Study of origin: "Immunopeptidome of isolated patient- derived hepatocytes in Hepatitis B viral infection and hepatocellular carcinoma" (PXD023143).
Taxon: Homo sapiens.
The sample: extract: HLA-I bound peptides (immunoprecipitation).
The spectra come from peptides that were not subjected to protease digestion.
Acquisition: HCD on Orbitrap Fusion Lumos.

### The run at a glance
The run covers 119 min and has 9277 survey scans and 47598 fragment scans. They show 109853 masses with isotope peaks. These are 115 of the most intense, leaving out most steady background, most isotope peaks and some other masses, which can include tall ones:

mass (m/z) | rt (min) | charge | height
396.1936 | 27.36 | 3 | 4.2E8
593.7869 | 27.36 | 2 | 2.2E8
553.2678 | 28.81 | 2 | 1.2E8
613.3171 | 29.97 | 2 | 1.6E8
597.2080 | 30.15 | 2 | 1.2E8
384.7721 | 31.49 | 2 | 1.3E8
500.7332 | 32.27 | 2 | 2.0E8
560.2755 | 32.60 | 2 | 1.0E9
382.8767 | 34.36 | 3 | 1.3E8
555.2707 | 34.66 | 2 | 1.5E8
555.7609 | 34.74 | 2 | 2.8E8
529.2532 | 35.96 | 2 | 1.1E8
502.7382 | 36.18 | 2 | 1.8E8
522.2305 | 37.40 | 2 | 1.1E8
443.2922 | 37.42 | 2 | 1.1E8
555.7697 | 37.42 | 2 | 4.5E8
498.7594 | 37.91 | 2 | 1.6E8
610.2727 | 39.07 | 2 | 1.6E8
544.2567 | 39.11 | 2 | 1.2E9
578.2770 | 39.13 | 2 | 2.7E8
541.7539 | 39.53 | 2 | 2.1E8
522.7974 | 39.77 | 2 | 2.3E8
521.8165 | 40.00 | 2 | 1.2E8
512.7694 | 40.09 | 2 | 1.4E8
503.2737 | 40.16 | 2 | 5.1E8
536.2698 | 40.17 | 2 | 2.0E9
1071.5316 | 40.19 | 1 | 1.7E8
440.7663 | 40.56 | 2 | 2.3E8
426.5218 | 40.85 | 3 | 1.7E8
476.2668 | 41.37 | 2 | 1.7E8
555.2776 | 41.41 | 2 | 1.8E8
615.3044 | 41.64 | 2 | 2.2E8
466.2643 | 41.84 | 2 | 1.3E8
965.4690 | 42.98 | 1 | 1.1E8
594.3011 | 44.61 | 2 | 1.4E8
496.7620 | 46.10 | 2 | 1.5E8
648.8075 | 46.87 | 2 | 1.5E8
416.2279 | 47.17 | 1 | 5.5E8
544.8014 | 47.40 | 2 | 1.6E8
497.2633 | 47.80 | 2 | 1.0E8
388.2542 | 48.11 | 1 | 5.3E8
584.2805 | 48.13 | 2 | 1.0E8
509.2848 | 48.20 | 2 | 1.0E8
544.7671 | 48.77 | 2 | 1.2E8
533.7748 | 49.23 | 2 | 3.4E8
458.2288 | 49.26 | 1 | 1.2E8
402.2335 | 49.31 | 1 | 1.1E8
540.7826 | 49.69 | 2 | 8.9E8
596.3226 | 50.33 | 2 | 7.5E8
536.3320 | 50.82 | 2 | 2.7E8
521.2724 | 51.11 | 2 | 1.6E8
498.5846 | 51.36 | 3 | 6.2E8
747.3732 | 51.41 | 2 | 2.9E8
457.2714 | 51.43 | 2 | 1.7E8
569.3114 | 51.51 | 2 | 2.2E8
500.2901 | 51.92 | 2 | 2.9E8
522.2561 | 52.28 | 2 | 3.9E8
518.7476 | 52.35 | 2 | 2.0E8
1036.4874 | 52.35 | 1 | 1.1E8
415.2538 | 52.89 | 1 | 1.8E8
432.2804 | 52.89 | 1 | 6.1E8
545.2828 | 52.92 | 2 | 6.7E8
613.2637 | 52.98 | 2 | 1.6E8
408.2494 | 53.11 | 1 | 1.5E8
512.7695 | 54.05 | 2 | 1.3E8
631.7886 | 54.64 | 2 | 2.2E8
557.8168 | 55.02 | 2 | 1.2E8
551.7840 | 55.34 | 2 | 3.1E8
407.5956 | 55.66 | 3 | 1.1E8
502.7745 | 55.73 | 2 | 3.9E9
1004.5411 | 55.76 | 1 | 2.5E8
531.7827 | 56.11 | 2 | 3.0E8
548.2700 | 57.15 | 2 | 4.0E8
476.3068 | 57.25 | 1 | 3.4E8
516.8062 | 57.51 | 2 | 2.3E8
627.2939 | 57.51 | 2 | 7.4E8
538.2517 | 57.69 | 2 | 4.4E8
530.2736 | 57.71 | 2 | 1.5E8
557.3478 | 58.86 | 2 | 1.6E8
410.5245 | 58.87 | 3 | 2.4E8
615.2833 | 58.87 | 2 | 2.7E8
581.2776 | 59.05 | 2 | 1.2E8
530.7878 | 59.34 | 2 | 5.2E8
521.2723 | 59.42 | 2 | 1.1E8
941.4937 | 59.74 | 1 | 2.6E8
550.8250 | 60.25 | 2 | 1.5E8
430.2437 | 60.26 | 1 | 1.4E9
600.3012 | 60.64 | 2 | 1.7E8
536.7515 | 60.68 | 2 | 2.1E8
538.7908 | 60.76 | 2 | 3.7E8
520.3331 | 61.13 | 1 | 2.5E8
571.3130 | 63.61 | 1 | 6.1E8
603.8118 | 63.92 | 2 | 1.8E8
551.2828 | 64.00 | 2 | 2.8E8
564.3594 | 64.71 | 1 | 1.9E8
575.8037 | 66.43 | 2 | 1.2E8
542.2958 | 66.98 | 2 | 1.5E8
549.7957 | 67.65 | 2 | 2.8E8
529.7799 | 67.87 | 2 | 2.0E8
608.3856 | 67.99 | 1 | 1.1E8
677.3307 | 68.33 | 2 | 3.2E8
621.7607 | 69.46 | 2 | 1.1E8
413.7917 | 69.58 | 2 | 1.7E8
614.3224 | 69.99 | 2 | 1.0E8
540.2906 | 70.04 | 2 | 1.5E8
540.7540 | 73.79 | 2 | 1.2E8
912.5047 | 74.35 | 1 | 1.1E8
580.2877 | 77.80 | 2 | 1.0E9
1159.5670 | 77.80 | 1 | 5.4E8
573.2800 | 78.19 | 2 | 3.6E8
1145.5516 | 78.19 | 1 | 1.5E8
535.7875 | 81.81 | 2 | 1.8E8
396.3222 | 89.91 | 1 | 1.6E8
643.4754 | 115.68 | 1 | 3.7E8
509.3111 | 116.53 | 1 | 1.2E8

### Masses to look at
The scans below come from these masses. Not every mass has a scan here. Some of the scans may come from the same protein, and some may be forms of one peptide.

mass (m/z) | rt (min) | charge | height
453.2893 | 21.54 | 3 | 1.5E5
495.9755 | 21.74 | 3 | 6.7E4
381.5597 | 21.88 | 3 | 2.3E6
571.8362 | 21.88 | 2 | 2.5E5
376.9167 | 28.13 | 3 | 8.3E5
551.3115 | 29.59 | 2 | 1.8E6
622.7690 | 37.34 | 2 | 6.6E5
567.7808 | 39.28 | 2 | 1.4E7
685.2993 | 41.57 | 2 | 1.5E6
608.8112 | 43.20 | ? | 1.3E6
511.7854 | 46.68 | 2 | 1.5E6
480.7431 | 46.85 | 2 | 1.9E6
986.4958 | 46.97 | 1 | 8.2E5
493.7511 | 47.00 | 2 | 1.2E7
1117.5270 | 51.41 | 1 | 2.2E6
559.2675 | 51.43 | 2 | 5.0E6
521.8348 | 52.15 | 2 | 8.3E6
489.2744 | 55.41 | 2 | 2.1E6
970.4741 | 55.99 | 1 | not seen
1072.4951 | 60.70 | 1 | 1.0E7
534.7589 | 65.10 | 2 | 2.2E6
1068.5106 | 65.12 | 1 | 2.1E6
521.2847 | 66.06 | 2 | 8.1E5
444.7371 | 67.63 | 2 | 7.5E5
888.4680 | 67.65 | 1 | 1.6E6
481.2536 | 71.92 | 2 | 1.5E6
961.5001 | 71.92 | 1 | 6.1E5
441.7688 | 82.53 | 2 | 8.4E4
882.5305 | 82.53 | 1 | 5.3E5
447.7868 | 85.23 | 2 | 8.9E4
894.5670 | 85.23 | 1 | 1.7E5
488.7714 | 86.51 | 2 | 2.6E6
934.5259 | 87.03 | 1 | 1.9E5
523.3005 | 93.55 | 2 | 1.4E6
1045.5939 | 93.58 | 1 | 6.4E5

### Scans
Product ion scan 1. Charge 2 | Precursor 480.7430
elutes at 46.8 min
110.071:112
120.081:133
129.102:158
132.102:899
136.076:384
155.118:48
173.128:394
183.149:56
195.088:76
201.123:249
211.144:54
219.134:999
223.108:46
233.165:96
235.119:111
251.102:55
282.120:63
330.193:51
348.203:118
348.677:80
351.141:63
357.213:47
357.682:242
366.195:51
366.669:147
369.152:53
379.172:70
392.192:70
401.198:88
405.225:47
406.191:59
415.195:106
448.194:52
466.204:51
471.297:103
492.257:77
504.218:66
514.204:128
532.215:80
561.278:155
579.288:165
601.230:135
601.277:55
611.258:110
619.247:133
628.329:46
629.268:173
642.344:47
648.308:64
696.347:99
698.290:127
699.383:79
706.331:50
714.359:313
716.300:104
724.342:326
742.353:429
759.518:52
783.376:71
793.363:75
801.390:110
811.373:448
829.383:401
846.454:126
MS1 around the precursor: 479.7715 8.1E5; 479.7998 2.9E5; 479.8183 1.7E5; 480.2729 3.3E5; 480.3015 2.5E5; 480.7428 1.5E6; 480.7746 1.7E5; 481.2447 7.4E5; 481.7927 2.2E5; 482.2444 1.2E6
Ions assigned: y1 = 132.102, y2 = 219.134, b2 = 211.144, b3 = 348.203, b4 = 405.225, b5 = 492.257, b6 = 579.288, b7 = 742.353, b8 = 829.383, b8^2+ = 415.195, y2-18 = 201.123, y7-18^2+ = 366.669, b3-18 = 330.193, b6-18 = 561.278, b7-18 = 724.342, b8-18 = 811.373, b8-18^2+ = 406.191, a2 = 183.149, a7 = 714.359, a8 = 801.390, internal HG = 195.088, internal SY-28 = 223.108, internal PH = 235.119, internal SY = 251.102, internal HGS = 282.120, internal HGSS = 369.152, internal PHGS = 379.172, internal PHGSS = 466.204, internal PHGSSY = 629.268, imm. H = 110.071, imm. Y = 136.076
Match: LPHGSSYSL (confident)

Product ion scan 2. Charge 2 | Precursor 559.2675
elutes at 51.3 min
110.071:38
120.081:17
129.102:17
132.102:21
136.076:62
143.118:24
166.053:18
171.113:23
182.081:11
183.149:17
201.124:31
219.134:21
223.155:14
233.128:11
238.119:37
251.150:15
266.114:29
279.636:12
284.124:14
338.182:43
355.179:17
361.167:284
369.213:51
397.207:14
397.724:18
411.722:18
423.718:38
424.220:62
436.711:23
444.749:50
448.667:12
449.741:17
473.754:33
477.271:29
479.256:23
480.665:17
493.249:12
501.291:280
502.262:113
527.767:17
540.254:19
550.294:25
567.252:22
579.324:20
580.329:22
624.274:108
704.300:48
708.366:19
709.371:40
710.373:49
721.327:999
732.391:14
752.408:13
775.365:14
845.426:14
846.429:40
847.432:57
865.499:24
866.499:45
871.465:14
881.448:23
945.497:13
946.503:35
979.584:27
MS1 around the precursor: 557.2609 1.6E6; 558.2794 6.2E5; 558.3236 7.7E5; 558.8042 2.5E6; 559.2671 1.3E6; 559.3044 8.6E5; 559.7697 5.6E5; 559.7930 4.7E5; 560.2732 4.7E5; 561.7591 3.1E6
Ions assigned: y1 = 182.081, y2 = 338.182, y4 = 567.252, y5 = 624.274, y6 = 721.327, y6^2+ = 361.167, b3 = 284.124, b4 = 397.207, y6-17 = 704.300, b3-18 = 266.114, a4 = 369.213, internal PGNDR = 540.254, imm. Y = 136.076
Match: (-17.03)-QTALPGNDRY (confident)

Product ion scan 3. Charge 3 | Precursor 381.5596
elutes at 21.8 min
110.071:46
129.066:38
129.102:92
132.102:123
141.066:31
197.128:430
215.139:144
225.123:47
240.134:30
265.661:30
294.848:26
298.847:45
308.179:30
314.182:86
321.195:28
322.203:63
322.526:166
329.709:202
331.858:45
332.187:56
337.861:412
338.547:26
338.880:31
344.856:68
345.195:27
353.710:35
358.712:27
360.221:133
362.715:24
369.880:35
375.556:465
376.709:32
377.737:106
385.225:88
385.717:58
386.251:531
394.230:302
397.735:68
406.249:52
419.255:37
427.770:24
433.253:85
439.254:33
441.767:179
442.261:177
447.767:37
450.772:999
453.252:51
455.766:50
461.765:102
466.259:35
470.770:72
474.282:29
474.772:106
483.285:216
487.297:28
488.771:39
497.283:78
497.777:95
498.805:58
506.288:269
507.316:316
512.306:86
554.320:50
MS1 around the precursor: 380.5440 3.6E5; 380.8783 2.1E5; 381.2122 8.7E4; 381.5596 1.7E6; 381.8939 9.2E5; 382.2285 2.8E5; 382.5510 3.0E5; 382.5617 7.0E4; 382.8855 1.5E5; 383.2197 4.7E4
Ions assigned: y1 = 132.102, y4 = 487.297, y5^2+ = 322.203, y6^2+ = 386.251, y7^2+ = 450.772, y8^2+ = 507.316, y8^3+ = 338.547, b7^2+ = 470.770, b8^2+ = 506.288, y6-17^2+ = 377.737, y7-18^2+ = 441.767, y7-17^2+ = 442.261, y8-17^2+ = 498.805, b2-18 = 225.123, b6-18^2+ = 397.735, b7-18^2+ = 461.765, b8-18^2+ = 497.283, b8-17^2+ = 497.777, a2 = 215.139, parent-18^3+ = 375.556, internal RRQA = 512.306, y8^3+ isotope = 338.880
Match: ELEKRRQAL (confident)

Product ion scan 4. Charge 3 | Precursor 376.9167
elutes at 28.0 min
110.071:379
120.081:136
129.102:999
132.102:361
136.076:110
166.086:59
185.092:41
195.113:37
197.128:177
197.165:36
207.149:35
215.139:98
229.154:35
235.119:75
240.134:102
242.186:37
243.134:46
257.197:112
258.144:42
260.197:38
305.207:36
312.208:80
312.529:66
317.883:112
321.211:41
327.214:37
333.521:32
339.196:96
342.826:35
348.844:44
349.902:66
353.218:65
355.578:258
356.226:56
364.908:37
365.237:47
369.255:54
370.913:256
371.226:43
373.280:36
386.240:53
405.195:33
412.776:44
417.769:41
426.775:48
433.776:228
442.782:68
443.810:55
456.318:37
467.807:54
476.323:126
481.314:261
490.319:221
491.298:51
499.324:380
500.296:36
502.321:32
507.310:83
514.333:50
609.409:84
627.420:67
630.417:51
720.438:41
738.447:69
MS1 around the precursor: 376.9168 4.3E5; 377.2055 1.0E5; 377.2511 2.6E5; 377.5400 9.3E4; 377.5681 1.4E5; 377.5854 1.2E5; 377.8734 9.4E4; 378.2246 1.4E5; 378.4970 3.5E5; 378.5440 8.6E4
Ions assigned: y1 = 132.102, y2 = 260.197, y3 = 373.280, y4 = 502.321, y5 = 630.417, b2 = 258.144, b3 = 386.240, b4 = 499.324, b5 = 627.420, y2-18 = 242.186, b2-18 = 240.134, b4-18 = 481.314, b5-18 = 609.409, b5-18^2+ = 305.207, b6-18 = 738.447, b8-18^2+ = 490.319, parent-18^3+ = 370.913, internal EKL-18 = 353.218, internal EKL = 371.226
Match: KEKLKEIKL (tentative); alternatively ELKKKEKLL (doubtful)

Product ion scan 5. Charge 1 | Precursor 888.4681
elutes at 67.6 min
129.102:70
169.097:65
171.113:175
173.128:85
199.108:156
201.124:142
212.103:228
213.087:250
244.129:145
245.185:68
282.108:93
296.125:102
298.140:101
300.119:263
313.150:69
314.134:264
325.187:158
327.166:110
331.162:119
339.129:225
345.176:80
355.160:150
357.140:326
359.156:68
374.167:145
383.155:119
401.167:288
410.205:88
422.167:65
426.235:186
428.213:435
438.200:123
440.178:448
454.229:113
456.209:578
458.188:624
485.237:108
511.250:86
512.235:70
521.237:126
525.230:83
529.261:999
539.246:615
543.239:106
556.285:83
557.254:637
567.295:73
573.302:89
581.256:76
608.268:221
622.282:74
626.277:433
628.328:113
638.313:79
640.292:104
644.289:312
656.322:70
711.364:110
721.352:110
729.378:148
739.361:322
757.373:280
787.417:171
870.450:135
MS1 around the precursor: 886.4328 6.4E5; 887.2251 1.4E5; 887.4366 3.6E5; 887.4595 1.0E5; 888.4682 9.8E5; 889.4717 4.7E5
Ions assigned: y2 = 245.185, y8 = 787.417, b2 = 199.108, b3 = 314.134, b4 = 401.167, b5 = 458.188, b6 = 557.254, b7 = 644.289, b8 = 757.373, b4-18 = 383.155, b5-18 = 440.178, b6-18 = 539.246, b7-18 = 626.277, b8-18 = 739.361, a2 = 171.113, a6 = 529.261, a8 = 729.378, parent-18 = 870.450, internal SL-28 = 173.128, internal SL = 201.124, internal PD = 213.087, internal SGV = 244.129, internal PDS-18 = 282.108, internal PDS = 300.119, internal SGVS = 331.162, internal PDSG = 357.140, internal DSGV = 359.156, internal PDSGV = 456.209, internal PDSGVS = 543.239
Match: TPDSGVSLL (confident)

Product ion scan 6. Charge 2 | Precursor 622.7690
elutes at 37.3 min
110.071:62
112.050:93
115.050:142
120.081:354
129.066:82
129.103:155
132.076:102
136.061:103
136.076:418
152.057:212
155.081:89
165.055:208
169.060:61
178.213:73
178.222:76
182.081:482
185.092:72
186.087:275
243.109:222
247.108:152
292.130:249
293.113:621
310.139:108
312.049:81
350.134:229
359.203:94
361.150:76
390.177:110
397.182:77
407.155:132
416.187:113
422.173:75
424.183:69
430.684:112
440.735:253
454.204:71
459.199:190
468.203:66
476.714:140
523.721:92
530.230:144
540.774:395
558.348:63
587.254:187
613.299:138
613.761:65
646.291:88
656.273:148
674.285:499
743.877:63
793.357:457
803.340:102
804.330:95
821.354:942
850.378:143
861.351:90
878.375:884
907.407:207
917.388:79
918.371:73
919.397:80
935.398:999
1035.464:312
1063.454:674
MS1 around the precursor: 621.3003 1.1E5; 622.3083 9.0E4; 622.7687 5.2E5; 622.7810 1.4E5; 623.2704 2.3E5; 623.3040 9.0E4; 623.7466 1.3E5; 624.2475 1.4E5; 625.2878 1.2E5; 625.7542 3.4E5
Ions assigned: y1 = 182.081, y2 = 310.139, y4 = 424.183, b4 = 416.187, b5 = 530.230, b6 = 587.254, b7 = 674.285, b8 = 821.354, b9 = 878.375, b10 = 935.398, b10^2+ = 468.203, b11 = 1063.454, y2-18 = 292.130, y2-17 = 293.113, y3-17 = 350.134, y4-17 = 407.155, b7-18 = 656.273, b8-18 = 803.340, b8-17 = 804.330, b9-17 = 861.351, b9-18^2+ = 430.684, b10-18 = 917.388, b10-17 = 918.371, b10-18^2+ = 459.199, b11-17^2+ = 523.721, a7 = 646.291, a8 = 793.357, a9 = 850.378, a10 = 907.407, a11 = 1035.464, parent-18^2+ = 613.761, internal GG = 115.050, internal GQ = 186.087, internal GGQ = 243.109, internal FGGQ = 390.177, imm. F = 120.081, imm. Y = 136.076
Match: GSDRNGSFGGQY (confident)

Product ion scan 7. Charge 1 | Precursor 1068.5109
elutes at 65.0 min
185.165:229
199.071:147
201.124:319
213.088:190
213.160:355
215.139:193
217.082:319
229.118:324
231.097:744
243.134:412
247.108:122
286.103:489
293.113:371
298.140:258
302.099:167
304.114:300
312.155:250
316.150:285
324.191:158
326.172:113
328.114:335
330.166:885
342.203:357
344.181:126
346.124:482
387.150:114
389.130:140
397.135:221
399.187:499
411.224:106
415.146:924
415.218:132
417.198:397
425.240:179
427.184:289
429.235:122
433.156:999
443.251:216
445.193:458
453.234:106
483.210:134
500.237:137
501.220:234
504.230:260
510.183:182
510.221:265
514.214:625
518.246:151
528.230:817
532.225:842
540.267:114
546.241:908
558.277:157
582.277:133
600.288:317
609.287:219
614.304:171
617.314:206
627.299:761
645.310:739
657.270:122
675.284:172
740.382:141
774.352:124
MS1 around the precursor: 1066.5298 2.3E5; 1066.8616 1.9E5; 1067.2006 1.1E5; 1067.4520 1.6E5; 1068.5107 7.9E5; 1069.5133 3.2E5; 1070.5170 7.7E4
Ions assigned: b2 = 201.124, b3 = 316.150, b4 = 417.198, b5 = 546.241, b6 = 645.310, y2-18 = 293.113, b4-18 = 399.187, b5-18 = 528.230, b6-18 = 627.299, b7-18 = 740.382, a5 = 518.246, a6 = 617.314, internal SDT-18 = 286.103, internal SDT = 304.114, internal TEV-18 = 312.155, internal EVL-18 = 324.191, internal DTE-18 = 328.114, internal TEV = 330.166, internal EVL = 342.203, internal DTE = 346.124, internal SDTE = 433.156, internal TEVL = 443.251, internal DTEV = 445.193
Match: LSDTEVLEY (fairly confident)

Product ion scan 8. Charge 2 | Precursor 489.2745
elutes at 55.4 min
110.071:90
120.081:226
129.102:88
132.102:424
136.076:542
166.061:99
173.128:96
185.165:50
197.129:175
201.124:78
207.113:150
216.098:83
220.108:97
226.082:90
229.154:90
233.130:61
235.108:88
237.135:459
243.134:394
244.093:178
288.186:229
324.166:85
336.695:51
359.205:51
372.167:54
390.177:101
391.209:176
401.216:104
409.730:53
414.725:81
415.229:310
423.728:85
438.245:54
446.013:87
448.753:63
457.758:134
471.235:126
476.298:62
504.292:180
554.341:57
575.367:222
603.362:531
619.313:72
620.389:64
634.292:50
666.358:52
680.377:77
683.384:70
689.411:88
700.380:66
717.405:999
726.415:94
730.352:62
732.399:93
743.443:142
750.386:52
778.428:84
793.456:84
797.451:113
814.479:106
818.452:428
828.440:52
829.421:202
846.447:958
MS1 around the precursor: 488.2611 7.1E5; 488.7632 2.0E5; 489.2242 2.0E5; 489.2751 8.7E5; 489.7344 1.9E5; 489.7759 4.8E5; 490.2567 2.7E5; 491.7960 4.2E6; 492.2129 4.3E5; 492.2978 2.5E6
Ions assigned: y1 = 132.102, y6 = 743.443, y7 = 814.479, b2 = 235.108, b3 = 391.209, b4 = 504.292, b5 = 603.362, b6 = 717.405, b6^2+ = 359.205, b7 = 846.447, b7^2+ = 423.728, y2-18 = 243.134, y6-17 = 726.415, y7-17 = 797.451, b6-17 = 700.380, b7-18 = 828.440, b7-17 = 829.421, b7-18^2+ = 414.725, a2 = 207.113, a4 = 476.298, a5 = 575.367, a6 = 689.411, a7 = 818.452, internal NE-28 = 216.098, internal NE-18 = 226.082, internal NE = 244.093, imm. Y = 136.076
Match: YARLVNEL (confident)

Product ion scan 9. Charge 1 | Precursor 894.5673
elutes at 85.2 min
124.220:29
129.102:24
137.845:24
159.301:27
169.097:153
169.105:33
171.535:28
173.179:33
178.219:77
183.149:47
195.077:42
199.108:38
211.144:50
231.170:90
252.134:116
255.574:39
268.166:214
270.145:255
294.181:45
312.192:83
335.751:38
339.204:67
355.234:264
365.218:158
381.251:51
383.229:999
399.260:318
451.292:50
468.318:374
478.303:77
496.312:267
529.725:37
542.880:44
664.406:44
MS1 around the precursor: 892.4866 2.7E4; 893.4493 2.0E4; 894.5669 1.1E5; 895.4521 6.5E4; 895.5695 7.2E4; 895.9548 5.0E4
Ions assigned: y2 = 231.170, y4 = 399.260, b2 = 211.144, b3 = 312.192, b4 = 383.229, b5 = 496.312, b7 = 664.406, y4-18 = 381.251, b4-18 = 365.218, b5-18 = 478.303, a2 = 183.149, a4 = 355.234, a5 = 468.318, internal PA = 169.097, internal PT = 199.108, internal PTA-18 = 252.134, internal PAV = 268.166, internal PTA = 270.145
Match: LPTAIPAVL (confident)

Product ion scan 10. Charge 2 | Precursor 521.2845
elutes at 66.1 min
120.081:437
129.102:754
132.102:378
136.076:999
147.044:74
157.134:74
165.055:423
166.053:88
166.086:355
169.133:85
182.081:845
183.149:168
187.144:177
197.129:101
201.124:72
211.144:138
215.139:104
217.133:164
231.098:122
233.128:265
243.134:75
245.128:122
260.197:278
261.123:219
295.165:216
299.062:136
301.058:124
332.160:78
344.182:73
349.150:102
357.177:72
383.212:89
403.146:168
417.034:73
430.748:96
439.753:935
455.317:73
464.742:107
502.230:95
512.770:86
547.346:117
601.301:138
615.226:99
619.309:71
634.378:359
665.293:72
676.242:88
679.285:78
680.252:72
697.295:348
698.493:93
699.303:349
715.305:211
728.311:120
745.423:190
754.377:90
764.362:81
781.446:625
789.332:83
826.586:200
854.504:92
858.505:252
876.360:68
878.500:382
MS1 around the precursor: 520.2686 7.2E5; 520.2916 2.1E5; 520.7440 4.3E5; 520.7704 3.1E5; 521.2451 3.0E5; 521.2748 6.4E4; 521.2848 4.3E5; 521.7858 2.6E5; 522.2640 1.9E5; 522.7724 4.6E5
Ions assigned: y1 = 132.102, y2 = 260.197, y5 = 547.346, y6 = 634.378, y7 = 781.446, y8 = 878.500, y8^2+ = 439.753, b2 = 261.123, y4-17^2+ = 215.139, y8-18^2+ = 430.748, b6-18 = 665.293, b7-18 = 764.362, a2 = 233.128, parent-17^2+ = 512.770, internal PF-28 = 217.133, internal PF = 245.128, internal PFS = 332.160, internal PFSTSV = 619.309, imm. F = 120.081, imm. Y = 136.076
Match: YPFSTSVKL (confident)

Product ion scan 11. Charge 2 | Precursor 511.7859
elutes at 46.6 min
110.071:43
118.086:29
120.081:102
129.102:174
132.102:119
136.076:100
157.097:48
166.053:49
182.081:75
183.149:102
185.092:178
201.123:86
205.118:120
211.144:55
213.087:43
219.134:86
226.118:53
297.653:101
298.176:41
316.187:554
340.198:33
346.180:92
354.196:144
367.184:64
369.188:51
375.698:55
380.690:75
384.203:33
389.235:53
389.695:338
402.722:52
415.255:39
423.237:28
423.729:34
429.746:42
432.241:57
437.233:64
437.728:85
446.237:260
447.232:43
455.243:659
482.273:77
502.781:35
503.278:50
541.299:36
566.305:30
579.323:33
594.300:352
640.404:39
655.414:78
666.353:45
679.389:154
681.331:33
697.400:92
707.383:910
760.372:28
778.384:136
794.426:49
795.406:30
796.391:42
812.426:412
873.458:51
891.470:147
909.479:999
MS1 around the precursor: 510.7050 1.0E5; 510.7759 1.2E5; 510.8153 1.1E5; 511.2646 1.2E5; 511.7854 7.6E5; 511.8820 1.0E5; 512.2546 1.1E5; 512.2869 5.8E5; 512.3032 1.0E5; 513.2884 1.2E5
Ions assigned: y1 = 132.102, y2 = 219.134, y3 = 316.187, y5 = 541.299, y6 = 697.400, y7 = 812.426, y8 = 909.479, y8^2+ = 455.243, b2 = 211.144, b4 = 482.273, b5 = 579.323, b6 = 707.383, b6^2+ = 354.196, b7^2+ = 402.722, b8 = 891.470, b8^2+ = 446.237, y2-18 = 201.123, y6-18 = 679.389, y6-18^2+ = 340.198, y7-17 = 795.406, b8-18 = 873.458, b8-18^2+ = 437.233, b8-17^2+ = 437.728, a2 = 183.149, a3 = 298.176, parent-18^2+ = 502.781, internal PS-28 = 157.097, internal PS = 185.092, internal PD = 213.087, internal PQ = 226.118, internal PDR = 369.188, internal PDRPQ = 594.300
Match: LPDRPQPSL (confident)

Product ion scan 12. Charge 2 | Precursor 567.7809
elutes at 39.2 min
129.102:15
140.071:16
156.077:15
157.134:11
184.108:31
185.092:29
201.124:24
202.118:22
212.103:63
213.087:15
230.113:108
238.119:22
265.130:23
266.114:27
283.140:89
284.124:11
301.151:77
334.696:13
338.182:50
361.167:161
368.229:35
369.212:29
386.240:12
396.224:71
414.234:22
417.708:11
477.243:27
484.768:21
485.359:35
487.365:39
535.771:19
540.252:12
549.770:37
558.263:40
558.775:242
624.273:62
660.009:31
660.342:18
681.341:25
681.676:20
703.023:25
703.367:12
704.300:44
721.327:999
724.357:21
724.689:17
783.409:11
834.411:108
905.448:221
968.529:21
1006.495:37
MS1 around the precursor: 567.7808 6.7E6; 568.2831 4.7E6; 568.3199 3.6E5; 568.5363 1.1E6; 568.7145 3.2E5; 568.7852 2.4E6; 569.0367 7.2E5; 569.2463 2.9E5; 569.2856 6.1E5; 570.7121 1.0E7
Compared with scan 2, this peptide measures about 17.03 Da heavier. Recurring here: scan 2's y2, y5, y6 and y6^2+. Shifted by that mass: scan 2's b3 to 301.151, b4 to 414.234.
Ions assigned: y2 = 338.182, y5 = 624.273, y6 = 721.327, y6^2+ = 361.167, y7 = 834.411, y7^2+ = 417.708, y8 = 905.448, y9 = 1006.495, b2 = 230.113, b3 = 301.151, b4 = 414.234, b9^2+ = 477.243, y6-17 = 704.300, b2-18 = 212.103, b2-17 = 213.087, b3-18 = 283.140, b3-17 = 284.124, b4-18 = 396.224, a2 = 202.118, a4 = 386.240, parent-18^2+ = 558.775, internal PGNDR = 540.252
Match: QTALPGNDRY (confident)

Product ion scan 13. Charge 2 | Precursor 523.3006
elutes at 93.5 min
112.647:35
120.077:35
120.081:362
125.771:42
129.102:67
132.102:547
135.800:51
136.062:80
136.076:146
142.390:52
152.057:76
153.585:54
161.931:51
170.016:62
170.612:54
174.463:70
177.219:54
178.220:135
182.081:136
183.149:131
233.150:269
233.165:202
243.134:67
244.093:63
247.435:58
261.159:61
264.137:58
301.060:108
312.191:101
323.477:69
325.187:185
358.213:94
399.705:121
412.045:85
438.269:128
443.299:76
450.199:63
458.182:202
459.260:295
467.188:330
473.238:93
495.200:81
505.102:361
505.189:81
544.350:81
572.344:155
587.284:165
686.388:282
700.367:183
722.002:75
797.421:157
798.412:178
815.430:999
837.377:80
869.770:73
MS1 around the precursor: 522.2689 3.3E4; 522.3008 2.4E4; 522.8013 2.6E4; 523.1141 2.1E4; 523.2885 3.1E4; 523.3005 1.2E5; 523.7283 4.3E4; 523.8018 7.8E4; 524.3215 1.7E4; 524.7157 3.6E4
Ions assigned: y1 = 132.102, b3 = 312.191, b4 = 459.260, b5 = 572.344, b6 = 686.388, b7 = 815.430, b7-18 = 797.421, a5 = 544.350, internal PIF = 358.213, imm. F = 120.081
Match: TPIFLNEVL (fairly confident)

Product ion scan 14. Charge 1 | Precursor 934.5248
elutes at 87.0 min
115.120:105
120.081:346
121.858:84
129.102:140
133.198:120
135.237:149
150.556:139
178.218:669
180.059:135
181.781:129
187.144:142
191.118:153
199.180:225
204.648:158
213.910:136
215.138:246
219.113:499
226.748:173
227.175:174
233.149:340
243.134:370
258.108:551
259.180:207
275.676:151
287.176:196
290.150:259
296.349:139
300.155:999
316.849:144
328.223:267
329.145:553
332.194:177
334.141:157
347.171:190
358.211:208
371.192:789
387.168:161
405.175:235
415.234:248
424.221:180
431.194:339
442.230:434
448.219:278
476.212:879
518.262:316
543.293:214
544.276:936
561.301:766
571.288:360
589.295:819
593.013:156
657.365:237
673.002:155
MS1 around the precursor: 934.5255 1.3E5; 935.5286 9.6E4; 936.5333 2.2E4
Ions assigned: y2 = 233.149, b2 = 219.113, b3 = 290.150, b4 = 347.171, b5 = 476.212, b6 = 589.295, y2-18 = 215.138, y3-18 = 328.223, b6-18 = 571.288, a2 = 191.118, a5 = 448.219, a6 = 561.301, internal AGE = 258.108, internal GEL = 300.155, internal AAGE = 329.145, internal AGEL = 371.192, imm. F = 120.081
Match: FAAGELITL (tentative); alternatively FAQEIITI (doubtful)

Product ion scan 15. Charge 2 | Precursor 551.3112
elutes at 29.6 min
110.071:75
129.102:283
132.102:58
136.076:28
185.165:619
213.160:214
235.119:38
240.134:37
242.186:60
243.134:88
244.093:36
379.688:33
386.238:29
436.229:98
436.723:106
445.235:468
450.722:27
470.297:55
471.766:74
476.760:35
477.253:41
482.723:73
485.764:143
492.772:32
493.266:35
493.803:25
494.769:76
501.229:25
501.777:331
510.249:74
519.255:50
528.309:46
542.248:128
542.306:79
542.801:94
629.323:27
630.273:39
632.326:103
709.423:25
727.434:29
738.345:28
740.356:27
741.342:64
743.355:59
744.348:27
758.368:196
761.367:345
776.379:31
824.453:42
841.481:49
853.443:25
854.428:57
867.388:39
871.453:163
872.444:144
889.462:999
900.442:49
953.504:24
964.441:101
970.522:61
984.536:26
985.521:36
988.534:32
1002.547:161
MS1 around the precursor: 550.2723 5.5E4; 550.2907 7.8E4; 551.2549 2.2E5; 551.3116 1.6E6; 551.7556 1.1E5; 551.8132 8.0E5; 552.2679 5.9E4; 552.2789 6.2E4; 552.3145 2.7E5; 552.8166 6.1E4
Ions assigned: y1 = 132.102, y5 = 632.326, y6 = 761.367, y7 = 889.462, y7^2+ = 445.235, y8 = 1002.547, y8^2+ = 501.777, b2 = 213.160, b4 = 470.297, b6 = 727.434, b7 = 841.481, b8 = 970.522, b8^2+ = 485.764, y2-18 = 243.134, y6-18 = 743.355, y6-17 = 744.348, y7-18 = 871.453, y7-17 = 872.444, y7-18^2+ = 436.229, y7-17^2+ = 436.723, y8-18 = 984.536, y8-17 = 985.521, y8-18^2+ = 492.772, y8-17^2+ = 493.266, b6-18 = 709.423, b7-17 = 824.453, b8-18^2+ = 476.760, b8-17^2+ = 477.253, a2 = 185.165, parent-18^2+ = 542.306, parent-17^2+ = 542.801, internal LK = 242.186, internal EN = 244.093, internal KEK = 386.238, internal EKEN = 501.229
Match: VLKEKENEL (confident)

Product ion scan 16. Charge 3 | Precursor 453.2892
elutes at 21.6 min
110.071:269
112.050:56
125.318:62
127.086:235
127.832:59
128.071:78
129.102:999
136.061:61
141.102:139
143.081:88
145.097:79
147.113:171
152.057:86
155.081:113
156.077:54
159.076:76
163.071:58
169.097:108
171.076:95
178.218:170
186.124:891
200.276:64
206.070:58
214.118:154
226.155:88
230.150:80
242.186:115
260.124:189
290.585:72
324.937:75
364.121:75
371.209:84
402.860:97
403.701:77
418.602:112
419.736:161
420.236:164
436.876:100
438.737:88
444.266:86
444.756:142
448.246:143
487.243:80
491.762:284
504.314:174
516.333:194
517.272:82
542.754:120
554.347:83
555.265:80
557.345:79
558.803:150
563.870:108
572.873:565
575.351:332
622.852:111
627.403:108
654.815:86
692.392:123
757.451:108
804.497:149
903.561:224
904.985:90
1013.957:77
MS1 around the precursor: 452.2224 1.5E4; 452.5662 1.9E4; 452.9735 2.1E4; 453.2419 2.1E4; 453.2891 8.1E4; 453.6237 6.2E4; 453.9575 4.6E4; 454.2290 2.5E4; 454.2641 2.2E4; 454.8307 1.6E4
Ions assigned: y1 = 147.113, y5 = 504.314, y6 = 575.351, y8 = 804.497, y9 = 903.561, y10^2+ = 516.333, y11^2+ = 572.873, b2 = 214.118, y1-18 = 129.102, y6-18 = 557.345, y11-18^2+ = 563.870, a2 = 186.124
Match: NVLKVTKAAGTKK (confident)

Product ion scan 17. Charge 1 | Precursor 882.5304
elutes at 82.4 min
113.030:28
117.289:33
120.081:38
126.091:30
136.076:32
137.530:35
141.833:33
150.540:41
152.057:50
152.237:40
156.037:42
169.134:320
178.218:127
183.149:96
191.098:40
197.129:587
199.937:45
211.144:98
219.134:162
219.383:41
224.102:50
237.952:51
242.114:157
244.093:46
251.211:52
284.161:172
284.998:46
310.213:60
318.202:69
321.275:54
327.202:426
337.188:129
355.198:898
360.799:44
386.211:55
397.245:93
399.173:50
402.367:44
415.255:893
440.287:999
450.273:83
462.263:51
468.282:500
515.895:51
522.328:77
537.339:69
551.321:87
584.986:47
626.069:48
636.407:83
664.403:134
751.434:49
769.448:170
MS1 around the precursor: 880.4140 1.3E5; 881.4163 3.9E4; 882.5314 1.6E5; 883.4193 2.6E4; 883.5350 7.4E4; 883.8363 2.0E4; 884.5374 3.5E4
Ions assigned: y2 = 219.134, y3 = 318.202, y4 = 415.255, y8 = 769.448, b2 = 211.144, b4 = 355.198, b5 = 468.282, b7 = 664.403, b8 = 751.434, y4-18 = 397.245, b4-18 = 337.188, b5-18 = 450.273, a2 = 183.149, a4 = 327.202, a5 = 440.287, a7 = 636.407, internal PV-28 = 169.134, internal PV = 197.129, internal PSG-18 = 224.102, internal PSG = 242.114, internal PVS = 284.161, internal LPV = 310.213, internal PSGLPV = 551.321
Match: LPSGLPVSL (confident)

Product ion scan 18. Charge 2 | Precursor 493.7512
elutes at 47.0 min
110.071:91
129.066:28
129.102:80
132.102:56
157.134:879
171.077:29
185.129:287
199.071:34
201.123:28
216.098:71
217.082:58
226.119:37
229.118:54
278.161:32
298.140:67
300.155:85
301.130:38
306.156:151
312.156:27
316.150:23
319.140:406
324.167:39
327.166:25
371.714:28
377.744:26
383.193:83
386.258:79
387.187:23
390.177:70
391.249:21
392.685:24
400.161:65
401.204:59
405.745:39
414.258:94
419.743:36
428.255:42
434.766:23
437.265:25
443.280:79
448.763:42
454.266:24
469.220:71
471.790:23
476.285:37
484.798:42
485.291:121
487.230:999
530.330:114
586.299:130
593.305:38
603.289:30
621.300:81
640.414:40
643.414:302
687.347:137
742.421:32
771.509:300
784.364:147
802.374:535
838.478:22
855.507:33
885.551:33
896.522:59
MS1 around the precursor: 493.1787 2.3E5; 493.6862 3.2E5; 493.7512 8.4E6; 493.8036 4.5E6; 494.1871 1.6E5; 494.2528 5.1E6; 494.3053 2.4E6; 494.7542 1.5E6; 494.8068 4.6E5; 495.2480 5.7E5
Ions assigned: y2 = 319.140, y3 = 390.177, y4 = 487.230, y5 = 586.299, y6 = 687.347, y7 = 802.374, b2 = 185.129, b3 = 300.155, b4 = 401.204, y2-18 = 301.130, y4-18 = 469.220, y7-18 = 784.364, y7-18^2+ = 392.685, b4-18 = 383.193, a2 = 157.134, internal DT-18 = 199.071, internal TV = 201.123, internal DT = 217.082, internal LD = 229.118, internal DTV-18 = 298.140, internal PAH = 306.156, internal DTV = 316.150, imm. H = 110.071
Match: ALDTVPAHY (confident)

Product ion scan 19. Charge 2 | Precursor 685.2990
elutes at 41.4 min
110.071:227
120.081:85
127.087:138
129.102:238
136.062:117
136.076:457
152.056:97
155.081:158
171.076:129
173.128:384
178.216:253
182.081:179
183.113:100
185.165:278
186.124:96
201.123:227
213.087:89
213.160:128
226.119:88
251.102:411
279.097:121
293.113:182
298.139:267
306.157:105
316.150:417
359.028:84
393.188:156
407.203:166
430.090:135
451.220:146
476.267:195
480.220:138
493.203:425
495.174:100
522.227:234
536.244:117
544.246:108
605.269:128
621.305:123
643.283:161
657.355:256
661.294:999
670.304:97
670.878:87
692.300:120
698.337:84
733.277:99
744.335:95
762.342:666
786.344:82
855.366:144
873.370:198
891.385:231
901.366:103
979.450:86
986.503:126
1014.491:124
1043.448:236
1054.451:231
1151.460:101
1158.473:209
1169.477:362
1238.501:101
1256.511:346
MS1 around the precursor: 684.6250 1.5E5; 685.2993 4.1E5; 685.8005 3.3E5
Ions assigned: y1 = 182.081, y4 = 493.203, y6 = 661.294, y7 = 762.342, y8 = 891.385, y9 = 1054.451, y10 = 1169.477, y11 = 1256.511, b2 = 201.123, b3 = 316.150, y2-18 = 251.102, y6-18 = 643.283, y7-18 = 744.335, y8-18 = 873.370, y10-18 = 1151.460, y11-18 = 1238.501, b2-18 = 183.113, b3-18 = 298.139, a2 = 173.128, internal DY = 279.097, internal YE = 293.113, internal PAH = 306.157, internal PAHS = 393.188, internal TPAH = 407.203, internal PAHSS = 480.220, internal SDYE = 495.174, imm. H = 110.071, imm. Y = 136.076
Match: LSDYETPAHSSY (confident)

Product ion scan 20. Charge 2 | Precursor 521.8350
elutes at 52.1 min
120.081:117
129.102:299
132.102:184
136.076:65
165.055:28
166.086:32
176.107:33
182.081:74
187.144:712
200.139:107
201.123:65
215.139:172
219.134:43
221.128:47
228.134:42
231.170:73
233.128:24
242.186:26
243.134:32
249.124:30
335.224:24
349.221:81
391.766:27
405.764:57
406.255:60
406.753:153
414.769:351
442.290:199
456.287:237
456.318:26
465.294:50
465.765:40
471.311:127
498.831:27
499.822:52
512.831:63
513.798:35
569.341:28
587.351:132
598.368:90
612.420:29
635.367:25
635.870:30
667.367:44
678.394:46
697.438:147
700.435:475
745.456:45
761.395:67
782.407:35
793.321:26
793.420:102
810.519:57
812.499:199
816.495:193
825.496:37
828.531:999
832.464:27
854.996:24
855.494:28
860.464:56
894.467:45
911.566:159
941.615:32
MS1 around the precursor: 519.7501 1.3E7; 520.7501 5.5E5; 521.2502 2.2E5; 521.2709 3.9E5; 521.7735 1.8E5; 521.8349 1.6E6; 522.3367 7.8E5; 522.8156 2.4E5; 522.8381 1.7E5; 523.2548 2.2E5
Ions assigned: y1 = 132.102, y2 = 231.170, y5 = 587.351, y6 = 700.435, y7 = 828.531, y7^2+ = 414.769, y8 = 941.615, y8^2+ = 471.311, b2 = 215.139, b4 = 456.318, b5 = 612.420, b7 = 812.499, b7^2+ = 406.753, b8 = 911.566, b8^2+ = 456.287, y5-18 = 569.341, y7-18 = 810.519, y7-18^2+ = 405.764, y7-17^2+ = 406.255, a2 = 187.144, parent-18^2+ = 512.831, internal LK = 242.186
Match: TLKIRAEVL (confident)

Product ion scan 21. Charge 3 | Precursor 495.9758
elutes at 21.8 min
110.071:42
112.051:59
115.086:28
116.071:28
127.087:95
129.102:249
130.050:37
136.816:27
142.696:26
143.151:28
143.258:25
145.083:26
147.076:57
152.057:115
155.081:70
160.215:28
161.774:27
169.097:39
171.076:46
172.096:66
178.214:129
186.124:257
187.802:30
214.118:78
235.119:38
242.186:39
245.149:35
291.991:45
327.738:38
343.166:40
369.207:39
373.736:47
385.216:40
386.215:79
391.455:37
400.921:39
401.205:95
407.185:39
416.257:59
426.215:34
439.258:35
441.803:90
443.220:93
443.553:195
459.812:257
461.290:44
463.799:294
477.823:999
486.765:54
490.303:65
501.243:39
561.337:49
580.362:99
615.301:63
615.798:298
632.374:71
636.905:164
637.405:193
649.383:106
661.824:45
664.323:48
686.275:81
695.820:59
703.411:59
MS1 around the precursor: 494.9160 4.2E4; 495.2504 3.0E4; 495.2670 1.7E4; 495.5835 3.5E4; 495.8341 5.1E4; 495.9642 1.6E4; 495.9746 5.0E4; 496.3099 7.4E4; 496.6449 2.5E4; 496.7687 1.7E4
Relative to scan 16, this peptide measures about 128.06 Da heavier. The peaks in common include scan 16's b2. Moved by the same mass, divided by the ion's charge: scan 16's y5 to 632.374 (y6 here), y6 to 703.411 (y7 here), y10^2+ to 580.362 (y11^2+ here), y11^2+ to 636.905 (y12^2+ here).
Ions assigned: y1 = 147.076, y5 = 561.337, y6 = 632.374, y7 = 703.411, y8^2+ = 416.257, y11^2+ = 580.362, y12^2+ = 636.905, b2 = 214.118, y1-17 = 130.050, b6-18 = 637.405, a2 = 186.124, parent-17^3+ = 490.303
Match: NVLKVTKAAGTKKQ (confident)

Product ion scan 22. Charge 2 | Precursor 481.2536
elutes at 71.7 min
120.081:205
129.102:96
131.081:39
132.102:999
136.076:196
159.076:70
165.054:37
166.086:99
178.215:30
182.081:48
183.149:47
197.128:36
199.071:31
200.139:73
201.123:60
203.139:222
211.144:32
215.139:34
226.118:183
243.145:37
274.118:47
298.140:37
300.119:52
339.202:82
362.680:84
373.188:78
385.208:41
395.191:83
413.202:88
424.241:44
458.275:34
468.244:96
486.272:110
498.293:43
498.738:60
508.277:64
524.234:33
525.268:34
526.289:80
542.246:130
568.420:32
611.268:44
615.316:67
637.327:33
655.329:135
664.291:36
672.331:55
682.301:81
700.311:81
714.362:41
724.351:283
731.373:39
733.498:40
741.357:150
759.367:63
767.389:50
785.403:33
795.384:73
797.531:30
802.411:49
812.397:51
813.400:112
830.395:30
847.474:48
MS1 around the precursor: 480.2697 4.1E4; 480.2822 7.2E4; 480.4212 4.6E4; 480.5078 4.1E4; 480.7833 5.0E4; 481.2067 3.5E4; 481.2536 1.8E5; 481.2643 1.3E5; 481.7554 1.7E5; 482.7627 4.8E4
Ions assigned: y1 = 132.102, y2 = 203.139, b3 = 373.188, b4 = 486.272, b5 = 615.316, b6 = 672.331, b7 = 759.367, b7-18 = 741.357, b8-18 = 812.397, a4 = 458.275, a7 = 731.373, internal PQI = 339.202, internal PQIE = 468.244, internal PQIEG = 525.268, imm. F = 120.081
Match: FPQIEGSAL (confident)

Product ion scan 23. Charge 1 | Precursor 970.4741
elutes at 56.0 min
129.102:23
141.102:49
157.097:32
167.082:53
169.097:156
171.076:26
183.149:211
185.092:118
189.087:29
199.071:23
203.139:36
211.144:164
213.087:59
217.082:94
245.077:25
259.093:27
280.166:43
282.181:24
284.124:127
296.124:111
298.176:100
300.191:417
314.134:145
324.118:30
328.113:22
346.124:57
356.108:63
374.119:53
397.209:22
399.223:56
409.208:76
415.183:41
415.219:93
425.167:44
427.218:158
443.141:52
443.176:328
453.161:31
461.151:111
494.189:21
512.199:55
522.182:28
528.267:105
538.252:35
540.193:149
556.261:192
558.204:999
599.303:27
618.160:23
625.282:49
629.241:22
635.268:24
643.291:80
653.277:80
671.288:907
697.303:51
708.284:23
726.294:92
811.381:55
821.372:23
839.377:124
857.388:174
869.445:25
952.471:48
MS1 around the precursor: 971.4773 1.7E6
Ions assigned: y2 = 203.139, y3 = 300.191, y4 = 415.219, y8 = 857.388, b2 = 211.144, b3 = 298.176, b4 = 427.218, b5 = 556.261, b6 = 671.288, b8 = 839.377, y3-18 = 282.181, y4-18 = 397.209, b4-18 = 409.208, b5-18 = 538.252, b6-18 = 653.277, b8-18 = 821.372, a2 = 183.149, a4 = 399.223, a5 = 528.267, a6 = 643.291, a8 = 811.381, internal PA-28 = 141.102, internal PS-28 = 157.097, internal PS-18 = 167.082, internal PA = 169.097, internal PS = 185.092, internal SE-28 = 189.087, internal SE-18 = 199.071, internal DP = 213.087, internal SE = 217.082, internal ED = 245.077, internal EE = 259.093, internal DPA = 284.124, internal PSE-18 = 296.124, internal PSE = 314.134, internal SEE-18 = 328.113, internal SEE = 346.124, internal EED-18 = 356.108, internal EED = 374.119, internal PSEE = 443.176, internal SEED = 461.151, internal PSEED = 558.204
Match: LPSEEDPAL (confident)

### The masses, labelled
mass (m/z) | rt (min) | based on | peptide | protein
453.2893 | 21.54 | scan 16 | NVLKVTKAAGTKK | RPS11
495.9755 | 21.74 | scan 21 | NVLKVTKAAGTKKQ | RPS11
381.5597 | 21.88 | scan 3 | ELEKRRQAL | ITSN2 (or a close relative)
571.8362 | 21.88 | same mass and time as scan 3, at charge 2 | ELEKRRQAL | ITSN2 (or a close relative)
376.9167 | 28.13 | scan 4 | KEKLKEIKL (uncertain) | -
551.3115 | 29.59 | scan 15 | VLKEKENEL | KTN1
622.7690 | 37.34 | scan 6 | GSDRNGSFGGQY | AKAP8
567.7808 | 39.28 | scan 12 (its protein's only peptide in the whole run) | QTALPGNDRY | USP25 (rests on one peptide)
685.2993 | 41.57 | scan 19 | LSDYETPAHSSY | FRMD4B
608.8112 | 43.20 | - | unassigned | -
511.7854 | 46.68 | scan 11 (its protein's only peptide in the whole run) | LPDRPQPSL | NR0B2 (rests on one peptide)
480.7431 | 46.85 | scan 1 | LPHGSSYSL | ITSN2
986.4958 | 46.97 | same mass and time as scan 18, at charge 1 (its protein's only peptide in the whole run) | ALDTVPAHY | PFKFB1 (rests on one peptide)
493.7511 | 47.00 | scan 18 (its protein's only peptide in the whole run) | ALDTVPAHY | PFKFB1 (rests on one peptide)
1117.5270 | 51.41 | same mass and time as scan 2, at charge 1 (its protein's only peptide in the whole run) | (-17.03)-QTALPGNDRY | USP25 (rests on one peptide)
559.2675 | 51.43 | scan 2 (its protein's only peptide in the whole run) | (-17.03)-QTALPGNDRY | USP25 (rests on one peptide)
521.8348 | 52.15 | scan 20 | TLKIRAEVL | RALGPS2
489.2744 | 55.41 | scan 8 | YARLVNEL | KTN1
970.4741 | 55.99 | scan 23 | LPSEEDPAL | FRMD4B
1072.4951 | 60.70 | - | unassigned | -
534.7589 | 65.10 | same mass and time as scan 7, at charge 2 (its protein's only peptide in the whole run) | LSDTEVLEY | IPMK (rests on one peptide)
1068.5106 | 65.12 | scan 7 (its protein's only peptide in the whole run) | LSDTEVLEY | IPMK (rests on one peptide)
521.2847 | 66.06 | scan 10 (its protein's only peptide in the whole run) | YPFSTSVKL | PRSS23 (rests on one peptide)
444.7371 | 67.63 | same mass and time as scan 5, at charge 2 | TPDSGVSLL | ITSN2
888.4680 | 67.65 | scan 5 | TPDSGVSLL | ITSN2
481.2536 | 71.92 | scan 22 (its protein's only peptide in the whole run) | FPQIEGSAL | ATG4C (rests on one peptide)
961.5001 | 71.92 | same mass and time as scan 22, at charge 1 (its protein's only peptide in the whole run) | FPQIEGSAL | ATG4C (rests on one peptide)
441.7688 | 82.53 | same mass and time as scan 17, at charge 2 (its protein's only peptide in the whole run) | LPSGLPVSL | LUM (rests on one peptide)
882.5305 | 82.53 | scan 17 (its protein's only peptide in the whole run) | LPSGLPVSL | LUM (rests on one peptide)
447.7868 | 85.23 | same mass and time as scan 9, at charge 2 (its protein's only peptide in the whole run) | LPTAIPAVL | PRKD3 (rests on one peptide)
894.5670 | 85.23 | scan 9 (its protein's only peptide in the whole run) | LPTAIPAVL | PRKD3 (rests on one peptide)
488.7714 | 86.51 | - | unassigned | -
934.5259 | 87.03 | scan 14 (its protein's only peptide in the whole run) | FAAGELITL (uncertain) | GAS7, if the peptide is right (rests on one peptide)
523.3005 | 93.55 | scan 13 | TPIFLNEVL | ITSN2 (or a close relative)
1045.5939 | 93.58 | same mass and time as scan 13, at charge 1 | TPIFLNEVL | ITSN2 (or a close relative)

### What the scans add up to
- Scans 1, 3, 5 and 13: 4 peptides of Intersectin-2 (ITSN2, Q9NZM3). These scans cover residues 187-195, 377-385, 573-581 and 1491-1499 of its 1697 residues. 2 of the peptides could also come from a close relative.
- Scans 8 and 15: 2 peptides of Kinectin (KTN1, Q86UP2). These scans cover residues 455-462 and 934-942 of its 1357 residues.
- Scans 16 and 21: 2 peptides of Small ribosomal subunit protein uS17 (RPS11, P62280). These scans cover residues 141-154 of its 158 residues.
- Scans 19 and 23: 2 peptides of FERM domain-containing protein 4B (FRMD4B, Q9Y2L6). These scans cover residues 492-500 and 968-979 of its 1034 residues.